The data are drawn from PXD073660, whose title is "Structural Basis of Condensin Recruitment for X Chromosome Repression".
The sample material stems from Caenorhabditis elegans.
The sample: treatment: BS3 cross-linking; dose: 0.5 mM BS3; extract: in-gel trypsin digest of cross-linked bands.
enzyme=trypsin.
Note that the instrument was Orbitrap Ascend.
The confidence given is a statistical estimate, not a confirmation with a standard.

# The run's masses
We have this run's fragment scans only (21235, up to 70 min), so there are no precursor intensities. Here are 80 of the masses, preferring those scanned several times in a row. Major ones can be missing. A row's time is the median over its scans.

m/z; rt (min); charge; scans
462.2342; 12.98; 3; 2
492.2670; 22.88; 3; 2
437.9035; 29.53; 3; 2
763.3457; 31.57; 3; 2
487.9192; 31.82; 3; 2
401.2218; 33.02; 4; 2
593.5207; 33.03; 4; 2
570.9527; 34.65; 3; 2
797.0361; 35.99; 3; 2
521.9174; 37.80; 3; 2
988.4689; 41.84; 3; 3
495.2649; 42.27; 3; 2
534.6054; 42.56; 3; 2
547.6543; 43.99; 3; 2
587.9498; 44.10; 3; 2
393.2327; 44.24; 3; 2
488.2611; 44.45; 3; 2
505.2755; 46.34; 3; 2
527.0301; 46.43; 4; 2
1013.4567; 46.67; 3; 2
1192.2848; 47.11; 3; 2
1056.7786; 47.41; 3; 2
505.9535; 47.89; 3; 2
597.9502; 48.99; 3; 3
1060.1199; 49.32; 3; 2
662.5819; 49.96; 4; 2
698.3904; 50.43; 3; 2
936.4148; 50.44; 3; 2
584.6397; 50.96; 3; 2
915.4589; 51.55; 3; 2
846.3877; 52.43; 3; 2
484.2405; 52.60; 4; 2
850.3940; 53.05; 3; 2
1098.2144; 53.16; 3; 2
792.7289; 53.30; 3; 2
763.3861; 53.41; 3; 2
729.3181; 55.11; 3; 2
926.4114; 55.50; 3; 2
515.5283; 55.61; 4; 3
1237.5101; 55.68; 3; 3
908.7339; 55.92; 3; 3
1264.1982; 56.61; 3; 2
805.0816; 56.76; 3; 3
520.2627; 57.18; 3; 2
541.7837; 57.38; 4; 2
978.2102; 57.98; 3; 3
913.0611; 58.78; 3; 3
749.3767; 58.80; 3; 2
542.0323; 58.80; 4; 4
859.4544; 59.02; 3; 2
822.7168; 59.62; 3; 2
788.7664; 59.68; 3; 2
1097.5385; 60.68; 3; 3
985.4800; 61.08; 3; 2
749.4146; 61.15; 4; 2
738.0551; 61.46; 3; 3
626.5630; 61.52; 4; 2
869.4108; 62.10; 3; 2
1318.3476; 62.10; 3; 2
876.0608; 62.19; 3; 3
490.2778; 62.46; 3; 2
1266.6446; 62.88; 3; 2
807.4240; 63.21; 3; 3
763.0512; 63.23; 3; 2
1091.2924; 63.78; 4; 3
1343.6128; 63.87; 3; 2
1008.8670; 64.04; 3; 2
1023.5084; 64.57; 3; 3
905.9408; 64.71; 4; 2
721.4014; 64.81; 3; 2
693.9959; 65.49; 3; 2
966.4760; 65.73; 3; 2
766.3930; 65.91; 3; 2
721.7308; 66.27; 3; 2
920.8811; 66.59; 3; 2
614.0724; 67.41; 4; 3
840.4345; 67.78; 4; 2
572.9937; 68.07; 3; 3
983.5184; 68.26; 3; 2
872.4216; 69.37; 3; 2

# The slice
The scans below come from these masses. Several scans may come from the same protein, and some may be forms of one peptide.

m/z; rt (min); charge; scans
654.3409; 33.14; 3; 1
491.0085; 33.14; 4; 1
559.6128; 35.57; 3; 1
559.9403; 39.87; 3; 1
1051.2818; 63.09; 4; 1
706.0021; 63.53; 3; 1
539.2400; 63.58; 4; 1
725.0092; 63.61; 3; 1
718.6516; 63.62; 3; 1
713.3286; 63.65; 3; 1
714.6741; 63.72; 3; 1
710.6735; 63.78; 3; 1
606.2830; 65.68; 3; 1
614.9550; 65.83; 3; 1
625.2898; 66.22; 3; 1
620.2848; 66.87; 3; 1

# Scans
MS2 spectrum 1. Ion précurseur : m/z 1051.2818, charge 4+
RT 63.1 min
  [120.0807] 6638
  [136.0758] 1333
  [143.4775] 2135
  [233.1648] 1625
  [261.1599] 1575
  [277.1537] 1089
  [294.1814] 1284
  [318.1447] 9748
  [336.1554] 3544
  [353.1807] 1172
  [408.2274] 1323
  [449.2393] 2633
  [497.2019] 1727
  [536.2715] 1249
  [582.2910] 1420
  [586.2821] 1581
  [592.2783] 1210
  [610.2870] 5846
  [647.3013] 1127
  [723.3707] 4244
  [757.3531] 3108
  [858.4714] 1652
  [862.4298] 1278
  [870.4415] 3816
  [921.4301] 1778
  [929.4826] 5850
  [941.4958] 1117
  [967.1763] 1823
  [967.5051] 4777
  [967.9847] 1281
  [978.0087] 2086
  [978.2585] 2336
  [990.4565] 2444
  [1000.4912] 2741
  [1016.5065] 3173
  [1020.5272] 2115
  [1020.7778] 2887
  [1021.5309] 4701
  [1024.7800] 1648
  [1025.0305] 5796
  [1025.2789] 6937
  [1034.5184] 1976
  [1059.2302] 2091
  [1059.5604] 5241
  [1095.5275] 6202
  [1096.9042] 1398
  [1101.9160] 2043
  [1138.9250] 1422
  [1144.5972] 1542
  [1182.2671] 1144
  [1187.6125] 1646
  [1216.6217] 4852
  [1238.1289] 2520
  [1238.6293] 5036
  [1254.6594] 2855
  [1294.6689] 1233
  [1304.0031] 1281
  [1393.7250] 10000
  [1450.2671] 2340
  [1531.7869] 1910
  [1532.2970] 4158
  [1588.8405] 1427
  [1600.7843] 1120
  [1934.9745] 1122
Marked peaks: 294.1814 = y2 +FK, 1000.4912 = y9, 336.1554 = b3 +STF, 449.2393 = b4 +L, 536.2715 = b5 +S, 921.4301 = b8 +EQQ, 1034.5184 = b9 +L, 277.1537 = y2-NH3, 1600.7843 = y15-CH4SO, 318.1447 = b3-H2O, 647.3013 = b6-H2O, 1016.5065 = b9-H2O, 120.0807 = Imm-F, 136.0758 = Imm-Y
Match: STFLSEQQLYLPTLGIENK[Acetyl]PHVAFEM[Oxidation]GLLGNSGMFFK
Confidence in the match: 0.25
Alternatives: none

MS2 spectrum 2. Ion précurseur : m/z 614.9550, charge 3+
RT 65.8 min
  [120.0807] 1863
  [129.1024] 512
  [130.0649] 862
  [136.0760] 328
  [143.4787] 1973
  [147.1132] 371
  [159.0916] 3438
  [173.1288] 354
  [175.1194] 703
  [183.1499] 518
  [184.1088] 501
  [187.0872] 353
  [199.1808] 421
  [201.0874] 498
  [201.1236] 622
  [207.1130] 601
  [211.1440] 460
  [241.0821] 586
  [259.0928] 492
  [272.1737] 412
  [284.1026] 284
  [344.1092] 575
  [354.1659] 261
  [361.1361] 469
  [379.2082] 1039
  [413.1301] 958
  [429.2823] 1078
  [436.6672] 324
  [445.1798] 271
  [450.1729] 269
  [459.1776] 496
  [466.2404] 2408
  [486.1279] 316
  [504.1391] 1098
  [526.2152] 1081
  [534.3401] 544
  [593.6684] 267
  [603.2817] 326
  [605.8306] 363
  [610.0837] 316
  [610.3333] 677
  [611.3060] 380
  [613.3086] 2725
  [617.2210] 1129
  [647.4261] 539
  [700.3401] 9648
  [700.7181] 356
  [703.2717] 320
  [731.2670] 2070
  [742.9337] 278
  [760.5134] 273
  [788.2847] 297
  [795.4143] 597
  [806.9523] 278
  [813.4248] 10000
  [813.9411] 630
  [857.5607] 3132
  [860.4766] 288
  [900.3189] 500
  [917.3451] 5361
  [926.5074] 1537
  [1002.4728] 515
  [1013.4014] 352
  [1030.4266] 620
Marked peaks: 175.1194 = y1 +R, 379.2082 = y3 +GF, 466.2404 = y4 +S, 613.3086 = y5 +F, 700.3401 = y6 +S, 813.4248 = y7 +L, 926.5074 = y8 +L, 344.1092 = b3 +[Delta:H(2)C(2)]-DSD, 504.1391 = b4 +C[Carbamidomethyl], 617.2210 = b5 +L, 731.2670 = b6 +N, 917.3451 = b7 +W, 1030.4266 = b8 +L, 795.4143 = y7-H2O, 486.1279 = b4-H2O, 900.3189 = b7-NH3, 1013.4014 = b8-NH3, 201.0874 = a2, 703.2717 = a6, 173.1288 = internal LS-CO, 201.1236 = internal LS, 120.0807 = Imm-F, 159.0916 = Imm-W
Match: [Delta:H(2)C(2)]-DSDC[Carbamidomethyl]LNWLLSFSGFR
Confidence in the match: 0.80
Alternatives: none

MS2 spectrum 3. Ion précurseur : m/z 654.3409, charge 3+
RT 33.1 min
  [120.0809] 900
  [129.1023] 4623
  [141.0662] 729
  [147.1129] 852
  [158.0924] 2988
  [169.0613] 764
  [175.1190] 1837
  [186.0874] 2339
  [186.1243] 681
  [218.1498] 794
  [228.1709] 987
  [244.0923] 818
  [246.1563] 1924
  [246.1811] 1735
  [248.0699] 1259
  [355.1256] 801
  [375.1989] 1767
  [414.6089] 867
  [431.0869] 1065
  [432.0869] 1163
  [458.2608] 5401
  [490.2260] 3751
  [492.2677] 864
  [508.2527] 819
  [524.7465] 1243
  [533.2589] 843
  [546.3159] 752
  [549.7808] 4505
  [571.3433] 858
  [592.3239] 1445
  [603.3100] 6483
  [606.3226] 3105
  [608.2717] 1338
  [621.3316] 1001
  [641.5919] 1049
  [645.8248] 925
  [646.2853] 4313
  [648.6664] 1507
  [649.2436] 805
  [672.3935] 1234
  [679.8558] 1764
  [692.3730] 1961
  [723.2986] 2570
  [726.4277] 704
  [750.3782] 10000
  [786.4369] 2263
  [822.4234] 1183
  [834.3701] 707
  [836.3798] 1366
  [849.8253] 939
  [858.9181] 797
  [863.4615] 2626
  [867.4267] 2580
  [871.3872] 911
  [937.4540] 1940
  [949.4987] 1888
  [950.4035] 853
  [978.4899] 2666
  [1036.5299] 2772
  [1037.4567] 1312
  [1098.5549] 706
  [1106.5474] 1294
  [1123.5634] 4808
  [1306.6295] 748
Marked peaks: 175.1190 = y1 +R, 246.1563 = y2 +A, 375.1989 = y3 +E, 490.2260 = y4 +D, 603.3100 = y5 +I, 750.3782 = y6 +F, 863.4615 = y7 +L, 978.4899 = y8 +D, 1106.5474 = y9 +Q, 1306.6295 = y11 +AE, 867.4267 = y14²⁺ +NQK[Carbamidomethyl], 228.1709 = b2 +VK, 726.4277 = b6, 492.2677 = b8²⁺ +EQ, 1098.5549 = b9 +D, 549.7808 = b9²⁺, 606.3226 = b10²⁺ +L, 679.8558 = b11²⁺ +F, 158.0924 = y1-NH3, 858.9181 = y14-NH3²⁺, 648.6664 = parent-NH3³⁺, 244.0923 = internal QD, 120.0809 = Imm-F
Match: VKNQK[Carbamidomethyl]AEQDLFIDEAR
Confidence in the match: 0.70
Alternatives: none

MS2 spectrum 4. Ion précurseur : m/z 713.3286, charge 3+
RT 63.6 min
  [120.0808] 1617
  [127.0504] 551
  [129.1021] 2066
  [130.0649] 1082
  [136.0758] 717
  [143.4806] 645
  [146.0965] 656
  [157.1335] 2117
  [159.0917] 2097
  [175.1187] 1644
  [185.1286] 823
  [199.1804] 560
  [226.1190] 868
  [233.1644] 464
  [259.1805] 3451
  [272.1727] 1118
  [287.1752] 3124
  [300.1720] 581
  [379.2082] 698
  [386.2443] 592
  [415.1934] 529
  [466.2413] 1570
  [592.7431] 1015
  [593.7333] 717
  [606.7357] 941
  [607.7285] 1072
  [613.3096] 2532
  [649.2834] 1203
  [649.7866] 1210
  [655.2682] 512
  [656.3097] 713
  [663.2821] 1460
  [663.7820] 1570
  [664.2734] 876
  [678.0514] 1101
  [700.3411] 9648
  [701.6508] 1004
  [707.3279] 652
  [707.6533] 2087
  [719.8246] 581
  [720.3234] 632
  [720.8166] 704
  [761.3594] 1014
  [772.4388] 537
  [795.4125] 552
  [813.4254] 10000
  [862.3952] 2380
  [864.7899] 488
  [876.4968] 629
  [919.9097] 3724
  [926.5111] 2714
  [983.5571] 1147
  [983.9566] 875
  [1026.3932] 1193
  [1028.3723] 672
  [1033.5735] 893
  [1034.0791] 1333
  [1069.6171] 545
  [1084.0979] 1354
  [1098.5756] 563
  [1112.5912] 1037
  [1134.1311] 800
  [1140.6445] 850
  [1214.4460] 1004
Marked peaks: 175.1187 = y1 +R, 379.2082 = y3 +GF, 466.2413 = y4 +S, 613.3096 = y5 +F, 700.3411 = y6 +S, 813.4254 = y7 +L, 926.5111 = y8 +L, 1112.5912 = y9 +W, 862.3952 = y14²⁺, 919.9097 = y15²⁺ +D, 983.9566 = y16²⁺ +K, 656.3097 = y16³⁺, 415.1934 = b4, 1026.3932 = b9, 606.7357 = b10²⁺ +W, 663.2821 = b11²⁺ +L, 719.8246 = b12²⁺ +L, 795.4125 = y7-H2O, 272.1727 = a3, 707.3279 = parent-H2O³⁺, 707.6533 = parent-NH3³⁺, 300.1720 = internal WL, 120.0808 = Imm-F, 159.0917 = Imm-W, 663.7820 = b11²⁺ 13C, 720.3234 = b12²⁺ 13C
Match: GNKDSDC[Carbamidomethyl]LNWLLSFSGFR plus a sodium ion in place of a proton (+21.982 Da), site not determined
Confidence in the match: 0.90
Alternatives: none

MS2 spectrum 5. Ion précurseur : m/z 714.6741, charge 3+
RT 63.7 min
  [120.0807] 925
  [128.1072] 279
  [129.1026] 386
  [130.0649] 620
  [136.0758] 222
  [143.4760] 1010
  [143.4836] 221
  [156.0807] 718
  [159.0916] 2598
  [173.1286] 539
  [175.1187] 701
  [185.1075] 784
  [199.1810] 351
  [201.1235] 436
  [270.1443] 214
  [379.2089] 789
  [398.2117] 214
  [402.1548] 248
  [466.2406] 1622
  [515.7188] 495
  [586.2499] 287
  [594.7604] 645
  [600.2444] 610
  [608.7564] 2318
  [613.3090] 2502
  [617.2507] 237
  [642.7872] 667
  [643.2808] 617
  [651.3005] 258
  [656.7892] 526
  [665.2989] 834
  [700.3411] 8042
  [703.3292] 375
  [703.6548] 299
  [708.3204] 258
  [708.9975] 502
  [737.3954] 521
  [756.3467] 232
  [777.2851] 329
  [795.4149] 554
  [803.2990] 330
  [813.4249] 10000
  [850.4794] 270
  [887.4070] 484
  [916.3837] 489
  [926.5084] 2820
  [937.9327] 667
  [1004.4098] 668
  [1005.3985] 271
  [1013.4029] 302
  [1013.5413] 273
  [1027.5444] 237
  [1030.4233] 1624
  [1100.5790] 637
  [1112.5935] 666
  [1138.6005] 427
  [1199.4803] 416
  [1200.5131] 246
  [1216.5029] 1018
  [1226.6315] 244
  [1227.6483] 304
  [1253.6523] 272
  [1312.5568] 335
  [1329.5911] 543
Marked peaks: 175.1187 = y1 +R, 379.2089 = y3 +GF, 466.2406 = y4 +S, 613.3090 = y5 +F, 700.3411 = y6 +S, 813.4249 = y7 +L, 926.5084 = y8 +L, 1112.5935 = y9 +W, 1226.6315 = y10 +N, 803.2990 = b7, 402.1548 = b7²⁺, 916.3837 = b8 +L, 1030.4233 = b9 +N, 515.7188 = b9²⁺, 1216.5029 = b10 +W, 608.7564 = b10²⁺, 1329.5911 = b11 +L, 665.2989 = b11²⁺, 795.4149 = y7-H2O, 398.2117 = y7-H2O²⁺, 1013.4029 = b9-NH3, 1199.4803 = b10-NH3, 600.2444 = b10-NH3²⁺, 1312.5568 = b11-NH3, 656.7892 = b11-NH3²⁺, 756.3467 = b13-H2O²⁺, 708.9975 = parent-NH3³⁺, 173.1286 = internal LS-CO, 201.1235 = internal LS, 120.0807 = Imm-F, 159.0916 = Imm-W
Match: [Delta:H(2)C(2)]-GNKDSDC[Carbamidomethyl]LNWLLSFSGFR
Confidence in the match: 0.30
Alternatives: none

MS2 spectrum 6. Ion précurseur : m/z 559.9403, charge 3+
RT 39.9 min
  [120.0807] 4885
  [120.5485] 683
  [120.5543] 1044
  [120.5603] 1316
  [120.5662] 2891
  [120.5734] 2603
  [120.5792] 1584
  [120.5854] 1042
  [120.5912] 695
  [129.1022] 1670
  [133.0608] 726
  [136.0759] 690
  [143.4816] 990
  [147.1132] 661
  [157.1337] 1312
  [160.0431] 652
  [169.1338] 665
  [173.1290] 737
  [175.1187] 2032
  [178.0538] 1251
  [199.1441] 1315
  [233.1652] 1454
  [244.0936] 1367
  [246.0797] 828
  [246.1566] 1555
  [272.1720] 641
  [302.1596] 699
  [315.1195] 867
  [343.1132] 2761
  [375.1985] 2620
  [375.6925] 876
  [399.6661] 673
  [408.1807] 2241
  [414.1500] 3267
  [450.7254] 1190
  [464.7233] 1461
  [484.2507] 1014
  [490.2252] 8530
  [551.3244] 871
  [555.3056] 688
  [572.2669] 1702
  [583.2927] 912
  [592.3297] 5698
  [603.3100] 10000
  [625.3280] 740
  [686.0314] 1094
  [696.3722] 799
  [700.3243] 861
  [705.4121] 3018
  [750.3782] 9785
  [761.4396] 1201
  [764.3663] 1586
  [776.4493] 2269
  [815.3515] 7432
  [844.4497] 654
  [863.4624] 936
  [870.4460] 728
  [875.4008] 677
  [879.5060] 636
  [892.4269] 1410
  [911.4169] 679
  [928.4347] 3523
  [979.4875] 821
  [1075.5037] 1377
Marked peaks: 175.1187 = y1 +R, 246.1566 = y2 +A, 375.1985 = y3 +E, 490.2252 = y4 +D, 603.3100 = y5 +I, 302.1596 = y5²⁺, 750.3782 = y6 +F, 375.6925 = y6²⁺, 863.4624 = y7 +L, 244.0936 = b2 +N[Deamidated]Q, 572.2669 = b5 +KAE, 700.3243 = b6 +Q, 815.3515 = b7 +D, 408.1807 = b7²⁺, 928.4347 = b8 +L, 464.7233 = b8²⁺, 1075.5037 = b9 +F, 399.6661 = b7-NH3²⁺, 911.4169 = b8-NH3, 120.0807 = Imm-F
Match: N[Deamidated]QKAEQDLFIDEAR
Confidence in the match: 0.65
Alternatives: NQ[Deamidated]KAEQDLFIDEAR 0.35
The peaks do not settle the modification site.

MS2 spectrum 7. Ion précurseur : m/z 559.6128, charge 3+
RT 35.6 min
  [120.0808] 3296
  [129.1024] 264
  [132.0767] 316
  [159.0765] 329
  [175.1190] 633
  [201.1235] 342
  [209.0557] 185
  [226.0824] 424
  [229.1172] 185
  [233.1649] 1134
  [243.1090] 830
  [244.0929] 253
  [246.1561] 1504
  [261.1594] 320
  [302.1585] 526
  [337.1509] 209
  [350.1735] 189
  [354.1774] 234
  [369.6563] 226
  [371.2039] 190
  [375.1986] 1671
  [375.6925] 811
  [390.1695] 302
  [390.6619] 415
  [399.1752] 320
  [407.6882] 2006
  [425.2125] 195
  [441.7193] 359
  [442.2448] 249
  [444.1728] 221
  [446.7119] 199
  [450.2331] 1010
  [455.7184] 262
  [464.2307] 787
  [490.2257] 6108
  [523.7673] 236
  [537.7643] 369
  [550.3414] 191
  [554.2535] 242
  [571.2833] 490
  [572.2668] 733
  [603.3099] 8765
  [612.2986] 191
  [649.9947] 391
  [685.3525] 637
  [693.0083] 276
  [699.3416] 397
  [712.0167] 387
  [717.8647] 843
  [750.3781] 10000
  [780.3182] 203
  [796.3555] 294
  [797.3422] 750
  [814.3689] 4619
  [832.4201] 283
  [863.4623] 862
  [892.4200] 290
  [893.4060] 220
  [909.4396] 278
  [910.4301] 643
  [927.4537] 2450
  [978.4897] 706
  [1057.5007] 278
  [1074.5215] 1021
Marked peaks: 175.1190 = y1 +R, 246.1561 = y2 +A, 375.1986 = y3 +E, 490.2257 = y4 +D, 603.3099 = y5 +I, 302.1585 = y5²⁺, 750.3781 = y6 +F, 375.6925 = y6²⁺, 863.4623 = y7 +L, 978.4897 = y8 +D, 717.8647 = y12²⁺, 243.1090 = b2 +NQ, 371.2039 = b3 +K, 442.2448 = b4 +A, 571.2833 = b5 +E, 699.3416 = b6 +Q, 350.1735 = b6²⁺, 814.3689 = b7 +D, 407.6882 = b7²⁺, 927.4537 = b8 +L, 464.2307 = b8²⁺, 1074.5215 = b9 +F, 537.7643 = b9²⁺, 226.0824 = b2-NH3, 354.1774 = b3-NH3, 425.2125 = b4-NH3, 554.2535 = b5-NH3, 796.3555 = b7-H2O, 797.3422 = b7-NH3, 399.1752 = b7-NH3²⁺, 909.4396 = b8-H2O, 910.4301 = b8-NH3, 455.7184 = b8-NH3²⁺, 1057.5007 = b9-NH3, 201.1235 = internal DL-CO, 229.1172 = internal DL, 233.1649 = internal LF-CO, 244.0929 = internal QD, 261.1594 = internal LF, 444.1728 = internal AEQD, 120.0808 = Imm-F
Match: NQKAEQDLFIDEAR
Confidence in the match: 0.99
Alternatives: none

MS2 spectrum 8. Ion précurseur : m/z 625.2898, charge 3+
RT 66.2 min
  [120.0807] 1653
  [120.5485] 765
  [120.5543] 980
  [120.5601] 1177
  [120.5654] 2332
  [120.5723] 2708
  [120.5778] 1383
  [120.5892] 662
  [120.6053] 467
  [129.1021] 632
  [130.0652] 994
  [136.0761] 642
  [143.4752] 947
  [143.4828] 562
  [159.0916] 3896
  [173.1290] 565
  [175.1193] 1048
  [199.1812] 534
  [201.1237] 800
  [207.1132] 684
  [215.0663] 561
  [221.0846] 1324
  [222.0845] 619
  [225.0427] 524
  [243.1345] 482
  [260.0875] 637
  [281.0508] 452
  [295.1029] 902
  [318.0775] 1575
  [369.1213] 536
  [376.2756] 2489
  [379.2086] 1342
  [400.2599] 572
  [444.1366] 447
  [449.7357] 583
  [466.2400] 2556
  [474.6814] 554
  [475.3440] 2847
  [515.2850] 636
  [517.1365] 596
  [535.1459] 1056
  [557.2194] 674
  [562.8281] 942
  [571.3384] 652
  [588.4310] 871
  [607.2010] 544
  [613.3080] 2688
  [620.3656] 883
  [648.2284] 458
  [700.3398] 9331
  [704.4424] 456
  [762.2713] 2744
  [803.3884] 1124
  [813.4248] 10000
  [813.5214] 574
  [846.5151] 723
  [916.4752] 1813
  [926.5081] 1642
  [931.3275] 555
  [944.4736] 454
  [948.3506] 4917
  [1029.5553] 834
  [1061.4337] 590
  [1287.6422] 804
Marked peaks: 175.1193 = y1 +R, 379.2086 = y3 +GF, 466.2400 = y4 +S, 613.3080 = y5 +F, 700.3398 = y6 +S, 813.4248 = y7 +L, 926.5081 = y8 +L, 260.0875 = b2 +D[Carbamidomethyl]S, 535.1459 = b4 +DC[Carbamidomethyl], 648.2284 = b5 +L, 762.2713 = b6 +N, 948.3506 = b7 +W, 1061.4337 = b8 +L, 517.1365 = b4-H2O, 931.3275 = b7-NH3, 173.1290 = internal LS-CO, 201.1237 = internal LS, 120.0807 = Imm-F, 159.0916 = Imm-W
Match: D[Carbamidomethyl]SDC[Carbamidomethyl]LNWLLSFSGFR
Confidence in the match: 0.45
Alternatives: [Carbamidomethyl]-DSDC[Carbamidomethyl]LNWLLSFSGFR 0.20; DSD[Carbamidomethyl]C[Carbamidomethyl]LNWLLSFSGFR 0.05
The peaks do not settle the modification site.

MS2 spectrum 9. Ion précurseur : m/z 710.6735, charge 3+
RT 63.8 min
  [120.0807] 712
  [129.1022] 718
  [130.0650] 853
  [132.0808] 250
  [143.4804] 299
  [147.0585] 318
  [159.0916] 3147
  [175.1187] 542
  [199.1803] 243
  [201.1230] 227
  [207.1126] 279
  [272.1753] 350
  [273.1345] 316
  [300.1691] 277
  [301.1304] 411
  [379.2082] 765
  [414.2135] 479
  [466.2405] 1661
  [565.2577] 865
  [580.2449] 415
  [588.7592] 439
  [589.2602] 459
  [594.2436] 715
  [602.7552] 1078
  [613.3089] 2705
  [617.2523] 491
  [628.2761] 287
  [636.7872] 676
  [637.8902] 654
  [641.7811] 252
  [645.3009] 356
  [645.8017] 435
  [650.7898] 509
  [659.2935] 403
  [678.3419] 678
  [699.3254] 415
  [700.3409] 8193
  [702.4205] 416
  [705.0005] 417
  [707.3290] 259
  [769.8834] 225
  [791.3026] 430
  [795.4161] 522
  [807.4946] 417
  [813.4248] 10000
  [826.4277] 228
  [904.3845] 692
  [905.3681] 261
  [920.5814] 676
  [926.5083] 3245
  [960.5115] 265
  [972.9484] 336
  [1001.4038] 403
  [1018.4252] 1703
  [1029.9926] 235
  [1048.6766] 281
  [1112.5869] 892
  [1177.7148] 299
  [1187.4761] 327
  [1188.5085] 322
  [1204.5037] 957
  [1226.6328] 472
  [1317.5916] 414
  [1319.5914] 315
Relative to scan 4, this peptide measures about 7.97 Da lighter. The peaks in common include scan 4's y1, y3, y4, y5, y6, y7, y8 and y9. Shifted by that mass, divided by the ion's charge: that scan's b9 to 1018.4252, b10²⁺ to 602.7552, b11²⁺ to 659.2935.
Marked peaks: 175.1187 = y1 +R, 379.2082 = y3 +GF, 466.2405 = y4 +S, 613.3089 = y5 +F, 700.3409 = y6 +S, 813.4248 = y7 +L, 926.5083 = y8 +L, 1112.5869 = y9 +W, 1226.6328 = y10 +N, 300.1691 = b3 +GNK, 617.2523 = b6 +DSD, 791.3026 = b7 +C[Propionamide], 904.3845 = b8 +L, 1018.4252 = b9 +N, 1204.5037 = b10 +W, 602.7552 = b10²⁺, 1317.5916 = b11 +L, 659.2935 = b11²⁺, 795.4161 = y7-H2O, 1001.4038 = b9-NH3, 1187.4761 = b10-NH3, 594.2436 = b10-NH3²⁺, 650.7898 = b11-NH3²⁺, 707.3290 = b12-NH3²⁺, 589.2602 = a6, 705.0005 = parent-NH3³⁺, 201.1230 = internal LS, 273.1345 = internal NW-CO, 301.1304 = internal NW, 414.2135 = internal LNW, 120.0807 = Imm-F, 159.0916 = Imm-W
Match: GNKDSDC[Propionamide]LNWLLSFSGFR
Confidence in the match: 0.90
Alternatives: none

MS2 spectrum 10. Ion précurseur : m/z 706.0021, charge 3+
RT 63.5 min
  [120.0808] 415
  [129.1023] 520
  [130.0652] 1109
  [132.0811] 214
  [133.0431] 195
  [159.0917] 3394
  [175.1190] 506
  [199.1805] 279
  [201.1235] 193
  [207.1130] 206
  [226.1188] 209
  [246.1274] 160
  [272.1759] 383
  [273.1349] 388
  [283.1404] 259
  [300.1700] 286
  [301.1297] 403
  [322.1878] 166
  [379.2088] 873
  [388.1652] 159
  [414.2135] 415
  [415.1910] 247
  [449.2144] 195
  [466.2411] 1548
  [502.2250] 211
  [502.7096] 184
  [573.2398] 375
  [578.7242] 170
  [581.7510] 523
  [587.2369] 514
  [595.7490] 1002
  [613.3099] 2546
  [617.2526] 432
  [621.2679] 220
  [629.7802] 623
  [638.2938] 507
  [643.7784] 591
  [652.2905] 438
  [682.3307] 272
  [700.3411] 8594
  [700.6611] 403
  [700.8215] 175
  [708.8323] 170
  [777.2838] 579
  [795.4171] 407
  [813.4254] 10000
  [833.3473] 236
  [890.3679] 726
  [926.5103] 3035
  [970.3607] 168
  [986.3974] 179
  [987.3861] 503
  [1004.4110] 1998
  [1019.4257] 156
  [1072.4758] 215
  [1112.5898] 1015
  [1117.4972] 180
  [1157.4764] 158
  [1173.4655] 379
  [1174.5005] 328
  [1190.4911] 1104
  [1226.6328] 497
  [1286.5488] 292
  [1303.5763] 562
Against scan 9, this peptide measures about 14.01 Da lighter. The peaks in common include that scan's y3, y4, y5, y6, y7, y8, y9 and y10. Shifted by that mass, divided by the ion's charge: scan 9's b7 to 777.2838, b8 to 890.3679, b9 to 1004.4110, b10 to 1190.4911, b10²⁺ to 595.7490.
Marked peaks: 175.1190 = y1 +R, 322.1878 = y2 +F, 379.2088 = y3 +G, 466.2411 = y4 +S, 613.3099 = y5 +F, 700.3411 = y6 +S, 813.4254 = y7 +L, 926.5103 = y8 +L, 1112.5898 = y9 +W, 1226.6328 = y10 +N, 300.1700 = b3 +GNK, 415.1910 = b4 +D, 502.2250 = b5 +S, 617.2526 = b6 +D, 777.2838 = b7 +C[Carbamidomethyl], 890.3679 = b8 +L, 1004.4110 = b9 +N, 502.7096 = b9²⁺, 1190.4911 = b10 +W, 595.7490 = b10²⁺, 1303.5763 = b11 +L, 652.2905 = b11²⁺, 708.8323 = b12²⁺ +L, 449.2144 = y4-NH3, 682.3307 = y6-H2O, 795.4171 = y7-H2O, 283.1404 = b3-NH3, 986.3974 = b9-H2O, 987.3861 = b9-NH3, 1173.4655 = b10-NH3, 587.2369 = b10-NH3²⁺, 1286.5488 = b11-NH3, 643.7784 = b11-NH3²⁺, 201.1235 = internal LS, 273.1349 = internal NW-CO, 301.1297 = internal NW, 388.1652 = internal C[Carbamidomethyl]LN, 414.2135 = internal LNW, 120.0808 = Imm-F, 133.0431 = Imm-C(cam), 159.0917 = Imm-W
Match: GNKDSDC[Carbamidomethyl]LNWLLSFSGFR
Confidence in the match: 0.99
Alternatives: none

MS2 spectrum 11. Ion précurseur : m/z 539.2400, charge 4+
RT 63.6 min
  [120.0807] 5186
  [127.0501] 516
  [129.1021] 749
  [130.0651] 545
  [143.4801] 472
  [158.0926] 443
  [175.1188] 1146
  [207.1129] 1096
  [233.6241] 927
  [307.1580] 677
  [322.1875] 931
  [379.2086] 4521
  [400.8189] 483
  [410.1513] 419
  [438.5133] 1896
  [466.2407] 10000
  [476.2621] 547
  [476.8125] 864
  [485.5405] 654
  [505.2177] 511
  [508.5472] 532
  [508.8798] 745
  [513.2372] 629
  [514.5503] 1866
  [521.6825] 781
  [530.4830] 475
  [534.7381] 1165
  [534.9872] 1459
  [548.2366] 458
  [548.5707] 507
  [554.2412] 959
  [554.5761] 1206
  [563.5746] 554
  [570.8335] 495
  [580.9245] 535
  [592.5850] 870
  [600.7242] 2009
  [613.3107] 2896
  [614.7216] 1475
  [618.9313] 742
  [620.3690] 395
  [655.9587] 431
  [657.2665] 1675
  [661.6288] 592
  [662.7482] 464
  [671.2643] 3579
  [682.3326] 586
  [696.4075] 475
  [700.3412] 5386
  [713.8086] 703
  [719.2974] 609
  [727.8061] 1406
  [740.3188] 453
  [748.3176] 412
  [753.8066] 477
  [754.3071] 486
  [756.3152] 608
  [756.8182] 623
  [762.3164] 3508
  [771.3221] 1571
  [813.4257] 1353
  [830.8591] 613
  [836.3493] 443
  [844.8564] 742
Compared with scan 10, the neutral mass is about 37.95 Da heavier. The peaks in common include scan 10's y1, y2, y3, y4, y5, y6 and y7. Shifted by that mass, divided by the ion's charge: that scan's b9²⁺ to 521.6825, b10²⁺ to 614.7216, b11²⁺ to 671.2643, b12²⁺ to 727.8061.
Marked peaks: 175.1188 = y1 +R, 322.1875 = y2 +F, 379.2086 = y3 +G, 466.2407 = y4 +S, 233.6241 = y4²⁺, 613.3107 = y5 +F, 307.1580 = y5²⁺, 700.3412 = y6 +S, 813.4257 = y7 +L, 661.6288 = y16³⁺, 521.6825 = b9²⁺, 614.7216 = b10²⁺ +W, 671.2643 = b11²⁺ +L, 727.8061 = b12²⁺ +L, 771.3221 = b13²⁺ +S, 844.8564 = b14²⁺ +F, 158.0926 = y1-NH3, 682.3326 = y6-H2O, 662.7482 = b11-NH3²⁺, 719.2974 = b12-NH3²⁺, 762.3164 = b13-H2O²⁺, 836.3493 = b14-NH3²⁺, 534.7381 = parent-H2O⁴⁺, 534.9872 = parent-NH3⁴⁺, 120.0807 = Imm-F
Match: GNKDSDC[Carbamidomethyl]LNWLLSFSGFR + a calcium ion in place of two protons (+37.947 Da) (site open)
Confidence in the match: 0.90
Alternatives: none

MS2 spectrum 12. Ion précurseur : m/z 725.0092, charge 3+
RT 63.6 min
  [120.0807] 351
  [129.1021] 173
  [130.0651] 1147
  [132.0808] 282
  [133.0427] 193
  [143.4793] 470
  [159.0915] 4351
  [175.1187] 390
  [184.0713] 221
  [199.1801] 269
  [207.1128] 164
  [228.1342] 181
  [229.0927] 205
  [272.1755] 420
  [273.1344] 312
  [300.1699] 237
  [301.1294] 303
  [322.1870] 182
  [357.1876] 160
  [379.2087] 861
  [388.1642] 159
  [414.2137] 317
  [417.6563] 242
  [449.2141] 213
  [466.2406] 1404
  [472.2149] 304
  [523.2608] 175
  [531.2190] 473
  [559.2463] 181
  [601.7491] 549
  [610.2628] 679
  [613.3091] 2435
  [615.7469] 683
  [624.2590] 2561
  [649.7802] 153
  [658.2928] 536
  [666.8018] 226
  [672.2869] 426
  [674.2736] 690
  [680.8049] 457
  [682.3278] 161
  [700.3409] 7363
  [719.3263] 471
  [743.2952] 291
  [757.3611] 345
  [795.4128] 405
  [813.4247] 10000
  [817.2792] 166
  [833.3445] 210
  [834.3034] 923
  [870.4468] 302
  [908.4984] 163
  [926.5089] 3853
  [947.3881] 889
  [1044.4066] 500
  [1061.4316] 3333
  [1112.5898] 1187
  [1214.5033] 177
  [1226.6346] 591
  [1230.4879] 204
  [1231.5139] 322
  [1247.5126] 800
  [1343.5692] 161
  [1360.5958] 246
Marked peaks: 175.1187 = y1 +R, 322.1870 = y2 +F, 379.2087 = y3 +G, 466.2406 = y4 +S, 613.3091 = y5 +F, 700.3409 = y6 +S, 813.4247 = y7 +L, 926.5089 = y8 +L, 1112.5898 = y9 +W, 1226.6346 = y10 +N, 229.0927 = b2 +[Carbamidomethyl]-GN, 357.1876 = b3 +K, 472.2149 = b4 +D, 559.2463 = b5 +S, 674.2736 = b6 +D, 834.3034 = b7 +C[Carbamidomethyl], 417.6563 = b7²⁺, 947.3881 = b8 +L, 1061.4316 = b9 +N, 531.2190 = b9²⁺, 1247.5126 = b10 +W, 624.2590 = b10²⁺, 1360.5958 = b11 +L, 680.8049 = b11²⁺, 449.2141 = y4-NH3, 682.3278 = y6-H2O, 795.4128 = y7-H2O, 908.4984 = y8-H2O, 817.2792 = b7-NH3, 1044.4066 = b9-NH3, 1230.4879 = b10-NH3, 615.7469 = b10-NH3²⁺, 1343.5692 = b11-NH3, 672.2869 = b11-NH3²⁺, 719.3263 = parent-NH3³⁺, 228.1342 = internal LN, 272.1755 = internal WL-CO, 273.1344 = internal NW-CO, 300.1699 = internal WL, 301.1294 = internal NW, 388.1642 = internal C[Carbamidomethyl]LN, 414.2137 = internal LNW, 120.0807 = Imm-F, 133.0427 = Imm-C(cam), 159.0915 = Imm-W
Match: [Carbamidomethyl]-GNKDSDC[Carbamidomethyl]LNWLLSFSGFR
Confidence in the match: 0.30
Alternatives: GNK[Carbamidomethyl]DSDC[Carbamidomethyl]LNWLLSFSGFR 0.20
The peaks do not settle the modification site.

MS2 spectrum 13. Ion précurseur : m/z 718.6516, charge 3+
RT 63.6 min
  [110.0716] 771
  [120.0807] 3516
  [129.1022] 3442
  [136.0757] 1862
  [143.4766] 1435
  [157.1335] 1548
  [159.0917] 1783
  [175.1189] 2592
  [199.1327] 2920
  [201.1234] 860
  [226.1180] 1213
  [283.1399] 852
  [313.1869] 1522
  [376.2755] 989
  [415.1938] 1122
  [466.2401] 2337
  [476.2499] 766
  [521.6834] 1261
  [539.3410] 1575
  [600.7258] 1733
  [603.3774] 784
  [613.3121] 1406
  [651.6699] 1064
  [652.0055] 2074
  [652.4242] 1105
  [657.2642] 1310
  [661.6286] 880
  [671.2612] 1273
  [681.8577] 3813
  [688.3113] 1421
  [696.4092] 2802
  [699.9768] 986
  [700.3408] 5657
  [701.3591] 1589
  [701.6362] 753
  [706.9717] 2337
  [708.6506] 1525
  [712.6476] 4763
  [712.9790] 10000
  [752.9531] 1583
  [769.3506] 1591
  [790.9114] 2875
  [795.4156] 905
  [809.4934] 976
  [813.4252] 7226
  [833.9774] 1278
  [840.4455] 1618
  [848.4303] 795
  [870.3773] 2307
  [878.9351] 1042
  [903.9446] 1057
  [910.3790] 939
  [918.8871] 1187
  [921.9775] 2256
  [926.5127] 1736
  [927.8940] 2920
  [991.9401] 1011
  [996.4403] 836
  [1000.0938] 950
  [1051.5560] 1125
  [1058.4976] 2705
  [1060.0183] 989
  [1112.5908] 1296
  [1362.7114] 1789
The same neutral mass as scan 11, in a different charge state and at about the same time. Shared peaks include that scan's b9²⁺, b11²⁺, y1, y4, y5, y6, y7 and y16³⁺.
Marked peaks: 175.1189 = y1 +R, 466.2401 = y4 +SGF, 613.3121 = y5 +F, 700.3408 = y6 +S, 813.4252 = y7 +L, 926.5127 = y8 +L, 1112.5908 = y9 +W, 870.3773 = y14²⁺, 927.8940 = y15²⁺ +D, 991.9401 = y16²⁺ +K, 661.6286 = y16³⁺, 415.1938 = b4, 521.6834 = b9²⁺, 671.2612 = b11²⁺ +WL, 795.4156 = y7-H2O, 918.8871 = y15-H2O²⁺, 283.1399 = b3-NH3, 712.6476 = parent-H2O³⁺, 712.9790 = parent-NH3³⁺, 201.1234 = internal LS, 120.0807 = Imm-F, 159.0917 = Imm-W
Match: GNKDSDC[Carbamidomethyl]LNWLLSFSGFR with a calcium ion in place of two protons (+37.947 Da); the site is not settled
Confidence in the match: 0.90
Alternatives: none

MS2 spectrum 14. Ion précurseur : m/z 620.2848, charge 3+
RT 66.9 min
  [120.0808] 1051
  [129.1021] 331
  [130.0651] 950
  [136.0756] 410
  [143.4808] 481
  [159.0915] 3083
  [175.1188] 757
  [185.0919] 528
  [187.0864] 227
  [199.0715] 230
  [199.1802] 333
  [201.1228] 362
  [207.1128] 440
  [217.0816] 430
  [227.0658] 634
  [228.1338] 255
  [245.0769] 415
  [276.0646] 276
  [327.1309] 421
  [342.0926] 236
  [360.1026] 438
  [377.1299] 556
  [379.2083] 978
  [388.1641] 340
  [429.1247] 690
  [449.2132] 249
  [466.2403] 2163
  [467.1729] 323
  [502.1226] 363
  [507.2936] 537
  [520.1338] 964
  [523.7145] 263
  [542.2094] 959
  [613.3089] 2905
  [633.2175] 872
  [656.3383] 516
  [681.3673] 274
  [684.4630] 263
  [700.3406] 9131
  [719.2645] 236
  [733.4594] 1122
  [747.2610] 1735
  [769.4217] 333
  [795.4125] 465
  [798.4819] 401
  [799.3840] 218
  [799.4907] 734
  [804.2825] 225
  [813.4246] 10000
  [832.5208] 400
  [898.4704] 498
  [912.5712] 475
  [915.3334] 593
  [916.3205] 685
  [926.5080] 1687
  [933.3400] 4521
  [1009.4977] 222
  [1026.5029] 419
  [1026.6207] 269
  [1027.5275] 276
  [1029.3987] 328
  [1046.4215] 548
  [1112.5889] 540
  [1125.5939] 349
Against scan 10, the neutral mass is about 257.15 Da lighter. The peaks in common include that scan's y1, y3, y4, y5, y6, y7, y8 and y9. Moved by the same mass: that scan's b5 to 245.0769 (b2 here), b6 to 360.1026 (b3 here), b7 to 520.1338 (b4 here), b8 to 633.2175 (b5 here), b9 to 747.2610 (b6 here).
Marked peaks: 175.1188 = y1 +R, 379.2083 = y3 +GF, 466.2403 = y4 +S, 613.3089 = y5 +F, 700.3406 = y6 +S, 813.4246 = y7 +L, 926.5080 = y8 +L, 1112.5889 = y9 +W, 245.0769 = b2 +[Acetyl]-DS, 360.1026 = b3 +D, 520.1338 = b4 +C[Carbamidomethyl], 633.2175 = b5 +L, 747.2610 = b6 +N, 933.3400 = b7 +W, 1046.4215 = b8 +L, 449.2132 = y4-NH3, 795.4125 = y7-H2O, 799.3840 = y13-NH3²⁺, 227.0658 = b2-H2O, 342.0926 = b3-H2O, 502.1226 = b4-H2O, 915.3334 = b7-H2O, 916.3205 = b7-NH3, 1029.3987 = b8-NH3, 217.0816 = a2, 719.2645 = a6, 201.1228 = internal LS, 228.1338 = internal LN, 276.0646 = internal DC[Carbamidomethyl], 388.1641 = internal C[Carbamidomethyl]LN, 120.0808 = Imm-F, 159.0915 = Imm-W
Match: [Acetyl]-DSDC[Carbamidomethyl]LNWLLSFSGFR
Confidence in the match: 0.80
Alternatives: none

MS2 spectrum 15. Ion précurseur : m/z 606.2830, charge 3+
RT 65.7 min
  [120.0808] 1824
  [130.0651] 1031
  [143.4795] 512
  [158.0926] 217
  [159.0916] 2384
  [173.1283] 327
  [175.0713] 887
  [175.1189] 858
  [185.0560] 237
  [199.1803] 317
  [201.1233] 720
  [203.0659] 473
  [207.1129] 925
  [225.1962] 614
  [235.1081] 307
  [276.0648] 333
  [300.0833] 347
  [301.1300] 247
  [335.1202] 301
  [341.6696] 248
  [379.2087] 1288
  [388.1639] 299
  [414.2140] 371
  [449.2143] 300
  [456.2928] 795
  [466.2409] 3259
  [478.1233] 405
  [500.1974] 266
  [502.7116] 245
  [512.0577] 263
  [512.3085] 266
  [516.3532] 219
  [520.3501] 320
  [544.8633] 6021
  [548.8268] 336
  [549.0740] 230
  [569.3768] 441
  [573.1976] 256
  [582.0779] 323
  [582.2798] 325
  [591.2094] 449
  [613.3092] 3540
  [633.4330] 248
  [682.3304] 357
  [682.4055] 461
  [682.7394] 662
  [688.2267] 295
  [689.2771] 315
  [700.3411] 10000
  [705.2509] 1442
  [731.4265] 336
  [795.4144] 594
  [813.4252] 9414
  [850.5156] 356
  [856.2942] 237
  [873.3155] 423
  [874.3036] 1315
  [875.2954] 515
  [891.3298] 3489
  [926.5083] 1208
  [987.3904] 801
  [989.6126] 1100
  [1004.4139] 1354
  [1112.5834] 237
Relative to scan 10, the neutral mass is about 299.16 Da lighter. Shared peaks include that scan's y1, y3, y4, y5, y6, y7, y8 and y9. Shifted by that mass: that scan's b5 to 203.0659 (b2 here), b7 to 478.1233 (b4 here), b8 to 591.2094 (b5 here), b9 to 705.2509 (b6 here), b10 to 891.3298 (b7 here).
Marked peaks: 175.1189 = y1 +R, 379.2087 = y3 +GF, 466.2409 = y4 +S, 613.3092 = y5 +F, 700.3411 = y6 +S, 813.4252 = y7 +L, 926.5083 = y8 +L, 1112.5834 = y9 +W, 203.0659 = b2 +DS, 478.1233 = b4 +DC[Carbamidomethyl], 591.2094 = b5 +L, 705.2509 = b6 +N, 891.3298 = b7 +W, 1004.4139 = b8 +L, 158.0926 = y1-NH3, 449.2143 = y4-NH3, 682.3304 = y6-H2O, 341.6696 = y6-H2O²⁺, 795.4144 = y7-H2O, 185.0560 = b2-H2O, 300.0833 = b3-H2O, 573.1976 = b5-H2O, 688.2267 = b6-NH3, 873.3155 = b7-H2O, 874.3036 = b7-NH3, 987.3904 = b8-NH3, 175.0713 = a2, 173.1283 = internal LS-CO, 201.1233 = internal LS, 207.1129 = internal SF-CO, 235.1081 = internal SF, 276.0648 = internal DC[Carbamidomethyl], 301.1300 = internal NW, 388.1639 = internal C[Carbamidomethyl]LN, 414.2140 = internal LNW, 120.0808 = Imm-F, 159.0916 = Imm-W
Match: DSDC[Carbamidomethyl]LNWLLSFSGFR
Confidence in the match: 0.99
Alternatives: none

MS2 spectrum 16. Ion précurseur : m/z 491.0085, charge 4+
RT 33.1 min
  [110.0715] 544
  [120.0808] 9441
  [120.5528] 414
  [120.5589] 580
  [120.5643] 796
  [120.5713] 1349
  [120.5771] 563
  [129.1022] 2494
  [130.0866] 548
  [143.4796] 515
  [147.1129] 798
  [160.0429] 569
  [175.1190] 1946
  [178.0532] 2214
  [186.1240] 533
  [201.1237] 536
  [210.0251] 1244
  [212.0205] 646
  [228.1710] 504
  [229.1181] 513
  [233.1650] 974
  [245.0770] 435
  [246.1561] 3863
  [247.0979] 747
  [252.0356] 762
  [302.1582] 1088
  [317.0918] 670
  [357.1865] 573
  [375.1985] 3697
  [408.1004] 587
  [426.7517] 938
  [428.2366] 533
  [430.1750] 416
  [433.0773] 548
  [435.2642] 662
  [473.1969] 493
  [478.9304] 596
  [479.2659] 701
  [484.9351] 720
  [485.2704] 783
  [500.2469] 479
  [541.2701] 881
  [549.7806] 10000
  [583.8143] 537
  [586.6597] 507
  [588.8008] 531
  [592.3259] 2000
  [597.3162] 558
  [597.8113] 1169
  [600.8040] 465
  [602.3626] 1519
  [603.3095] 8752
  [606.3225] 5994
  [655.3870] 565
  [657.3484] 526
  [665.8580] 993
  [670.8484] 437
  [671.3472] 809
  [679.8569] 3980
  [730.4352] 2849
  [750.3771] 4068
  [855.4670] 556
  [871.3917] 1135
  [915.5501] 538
Marked peaks: 175.1190 = y1 +R, 246.1561 = y2 +A, 375.1985 = y3 +E, 603.3095 = y5 +ID, 302.1582 = y5²⁺, 750.3771 = y6 +F, 228.1710 = b2 +VK, 655.3870 = b5 +NQK[Carbamidomethyl], 855.4670 = b7 +AE, 428.2366 = b7²⁺, 549.7806 = b9²⁺ +QD, 606.3225 = b10²⁺ +L, 679.8569 = b11²⁺ +F, 357.1865 = y3-H2O, 473.1969 = y4-NH3, 541.2701 = b9-NH3²⁺, 597.3162 = b10-H2O²⁺, 597.8113 = b10-NH3²⁺, 670.8484 = b11-H2O²⁺, 671.3472 = b11-NH3²⁺, 201.1237 = internal DL-CO, 229.1181 = internal DL, 245.0770 = internal DE, 120.0808 = Imm-F
Match: VKNQK[Carbamidomethyl]AEQDLFIDEAR
Confidence in the match: 0.45
Alternatives: [Carbamidomethyl]-VKNQKAEQDLFIDEAR 0.10; VK[Carbamidomethyl]NQKAEQDLFIDEAR 0.10
The peaks do not settle the modification site.

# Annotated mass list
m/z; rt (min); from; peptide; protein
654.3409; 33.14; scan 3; VKNQK[Carbamidomethyl]AEQDLFIDEAR (uncertain); dpy-26, if the peptide is right
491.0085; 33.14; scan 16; VKNQK[Carbamidomethyl]AEQDLFIDEAR (only a guess); dpy-26, if the peptide is right
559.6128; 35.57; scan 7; NQKAEQDLFIDEAR; dpy-26
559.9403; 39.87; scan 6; N[Deamidated]QKAEQDLFIDEAR (site uncertain); dpy-26
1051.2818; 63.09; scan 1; STFLSEQQLYLPTLGIENK[Acetyl]PHVAFEM[Oxidation]GLLGNSGMFFK (only a guess); dpy-26, if the peptide is right
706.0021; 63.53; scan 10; GNKDSDC[Carbamidomethyl]LNWLLSFSGFR; dpy-26
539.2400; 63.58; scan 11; GNKDSDC[Carbamidomethyl]LNWLLSFSGFR, carrying a calcium ion in place of two protons (+37.947 Da) at an undetermined site; dpy-26
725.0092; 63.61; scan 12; [Carbamidomethyl]-GNKDSDC[Carbamidomethyl]LNWLLSFSGFR (only a guess); dpy-26, if the peptide is right
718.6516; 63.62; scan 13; GNKDSDC[Carbamidomethyl]LNWLLSFSGFR plus a calcium ion in place of two protons (+37.947 Da), site not determined; dpy-26
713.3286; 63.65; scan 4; GNKDSDC[Carbamidomethyl]LNWLLSFSGFR with a sodium ion in place of a proton (+21.982 Da) (unlocalised); dpy-26
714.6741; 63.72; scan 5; [Delta:H(2)C(2)]-GNKDSDC[Carbamidomethyl]LNWLLSFSGFR (only a guess); dpy-26, if the peptide is right
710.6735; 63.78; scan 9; GNKDSDC[Propionamide]LNWLLSFSGFR; dpy-26
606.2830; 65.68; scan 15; DSDC[Carbamidomethyl]LNWLLSFSGFR; dpy-26
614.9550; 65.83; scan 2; [Delta:H(2)C(2)]-DSDC[Carbamidomethyl]LNWLLSFSGFR (uncertain); dpy-26, if the peptide is right
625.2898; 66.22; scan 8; D[Carbamidomethyl]SDC[Carbamidomethyl]LNWLLSFSGFR (only a guess); dpy-26, if the peptide is right
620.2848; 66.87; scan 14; [Acetyl]-DSDC[Carbamidomethyl]LNWLLSFSGFR (uncertain); dpy-26, if the peptide is right

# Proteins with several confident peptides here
- Scans 4, 6, 7, 9, 10, 11, 13 and 15: 3 peptides of Condensin complex subunit dpy-26 (dpy-26, G5EGE9). These scans cover residues 868-899 of its 1263 residues. Scans 1, 2, 3, 5, 8, 12, 14 and 16 may belong here too.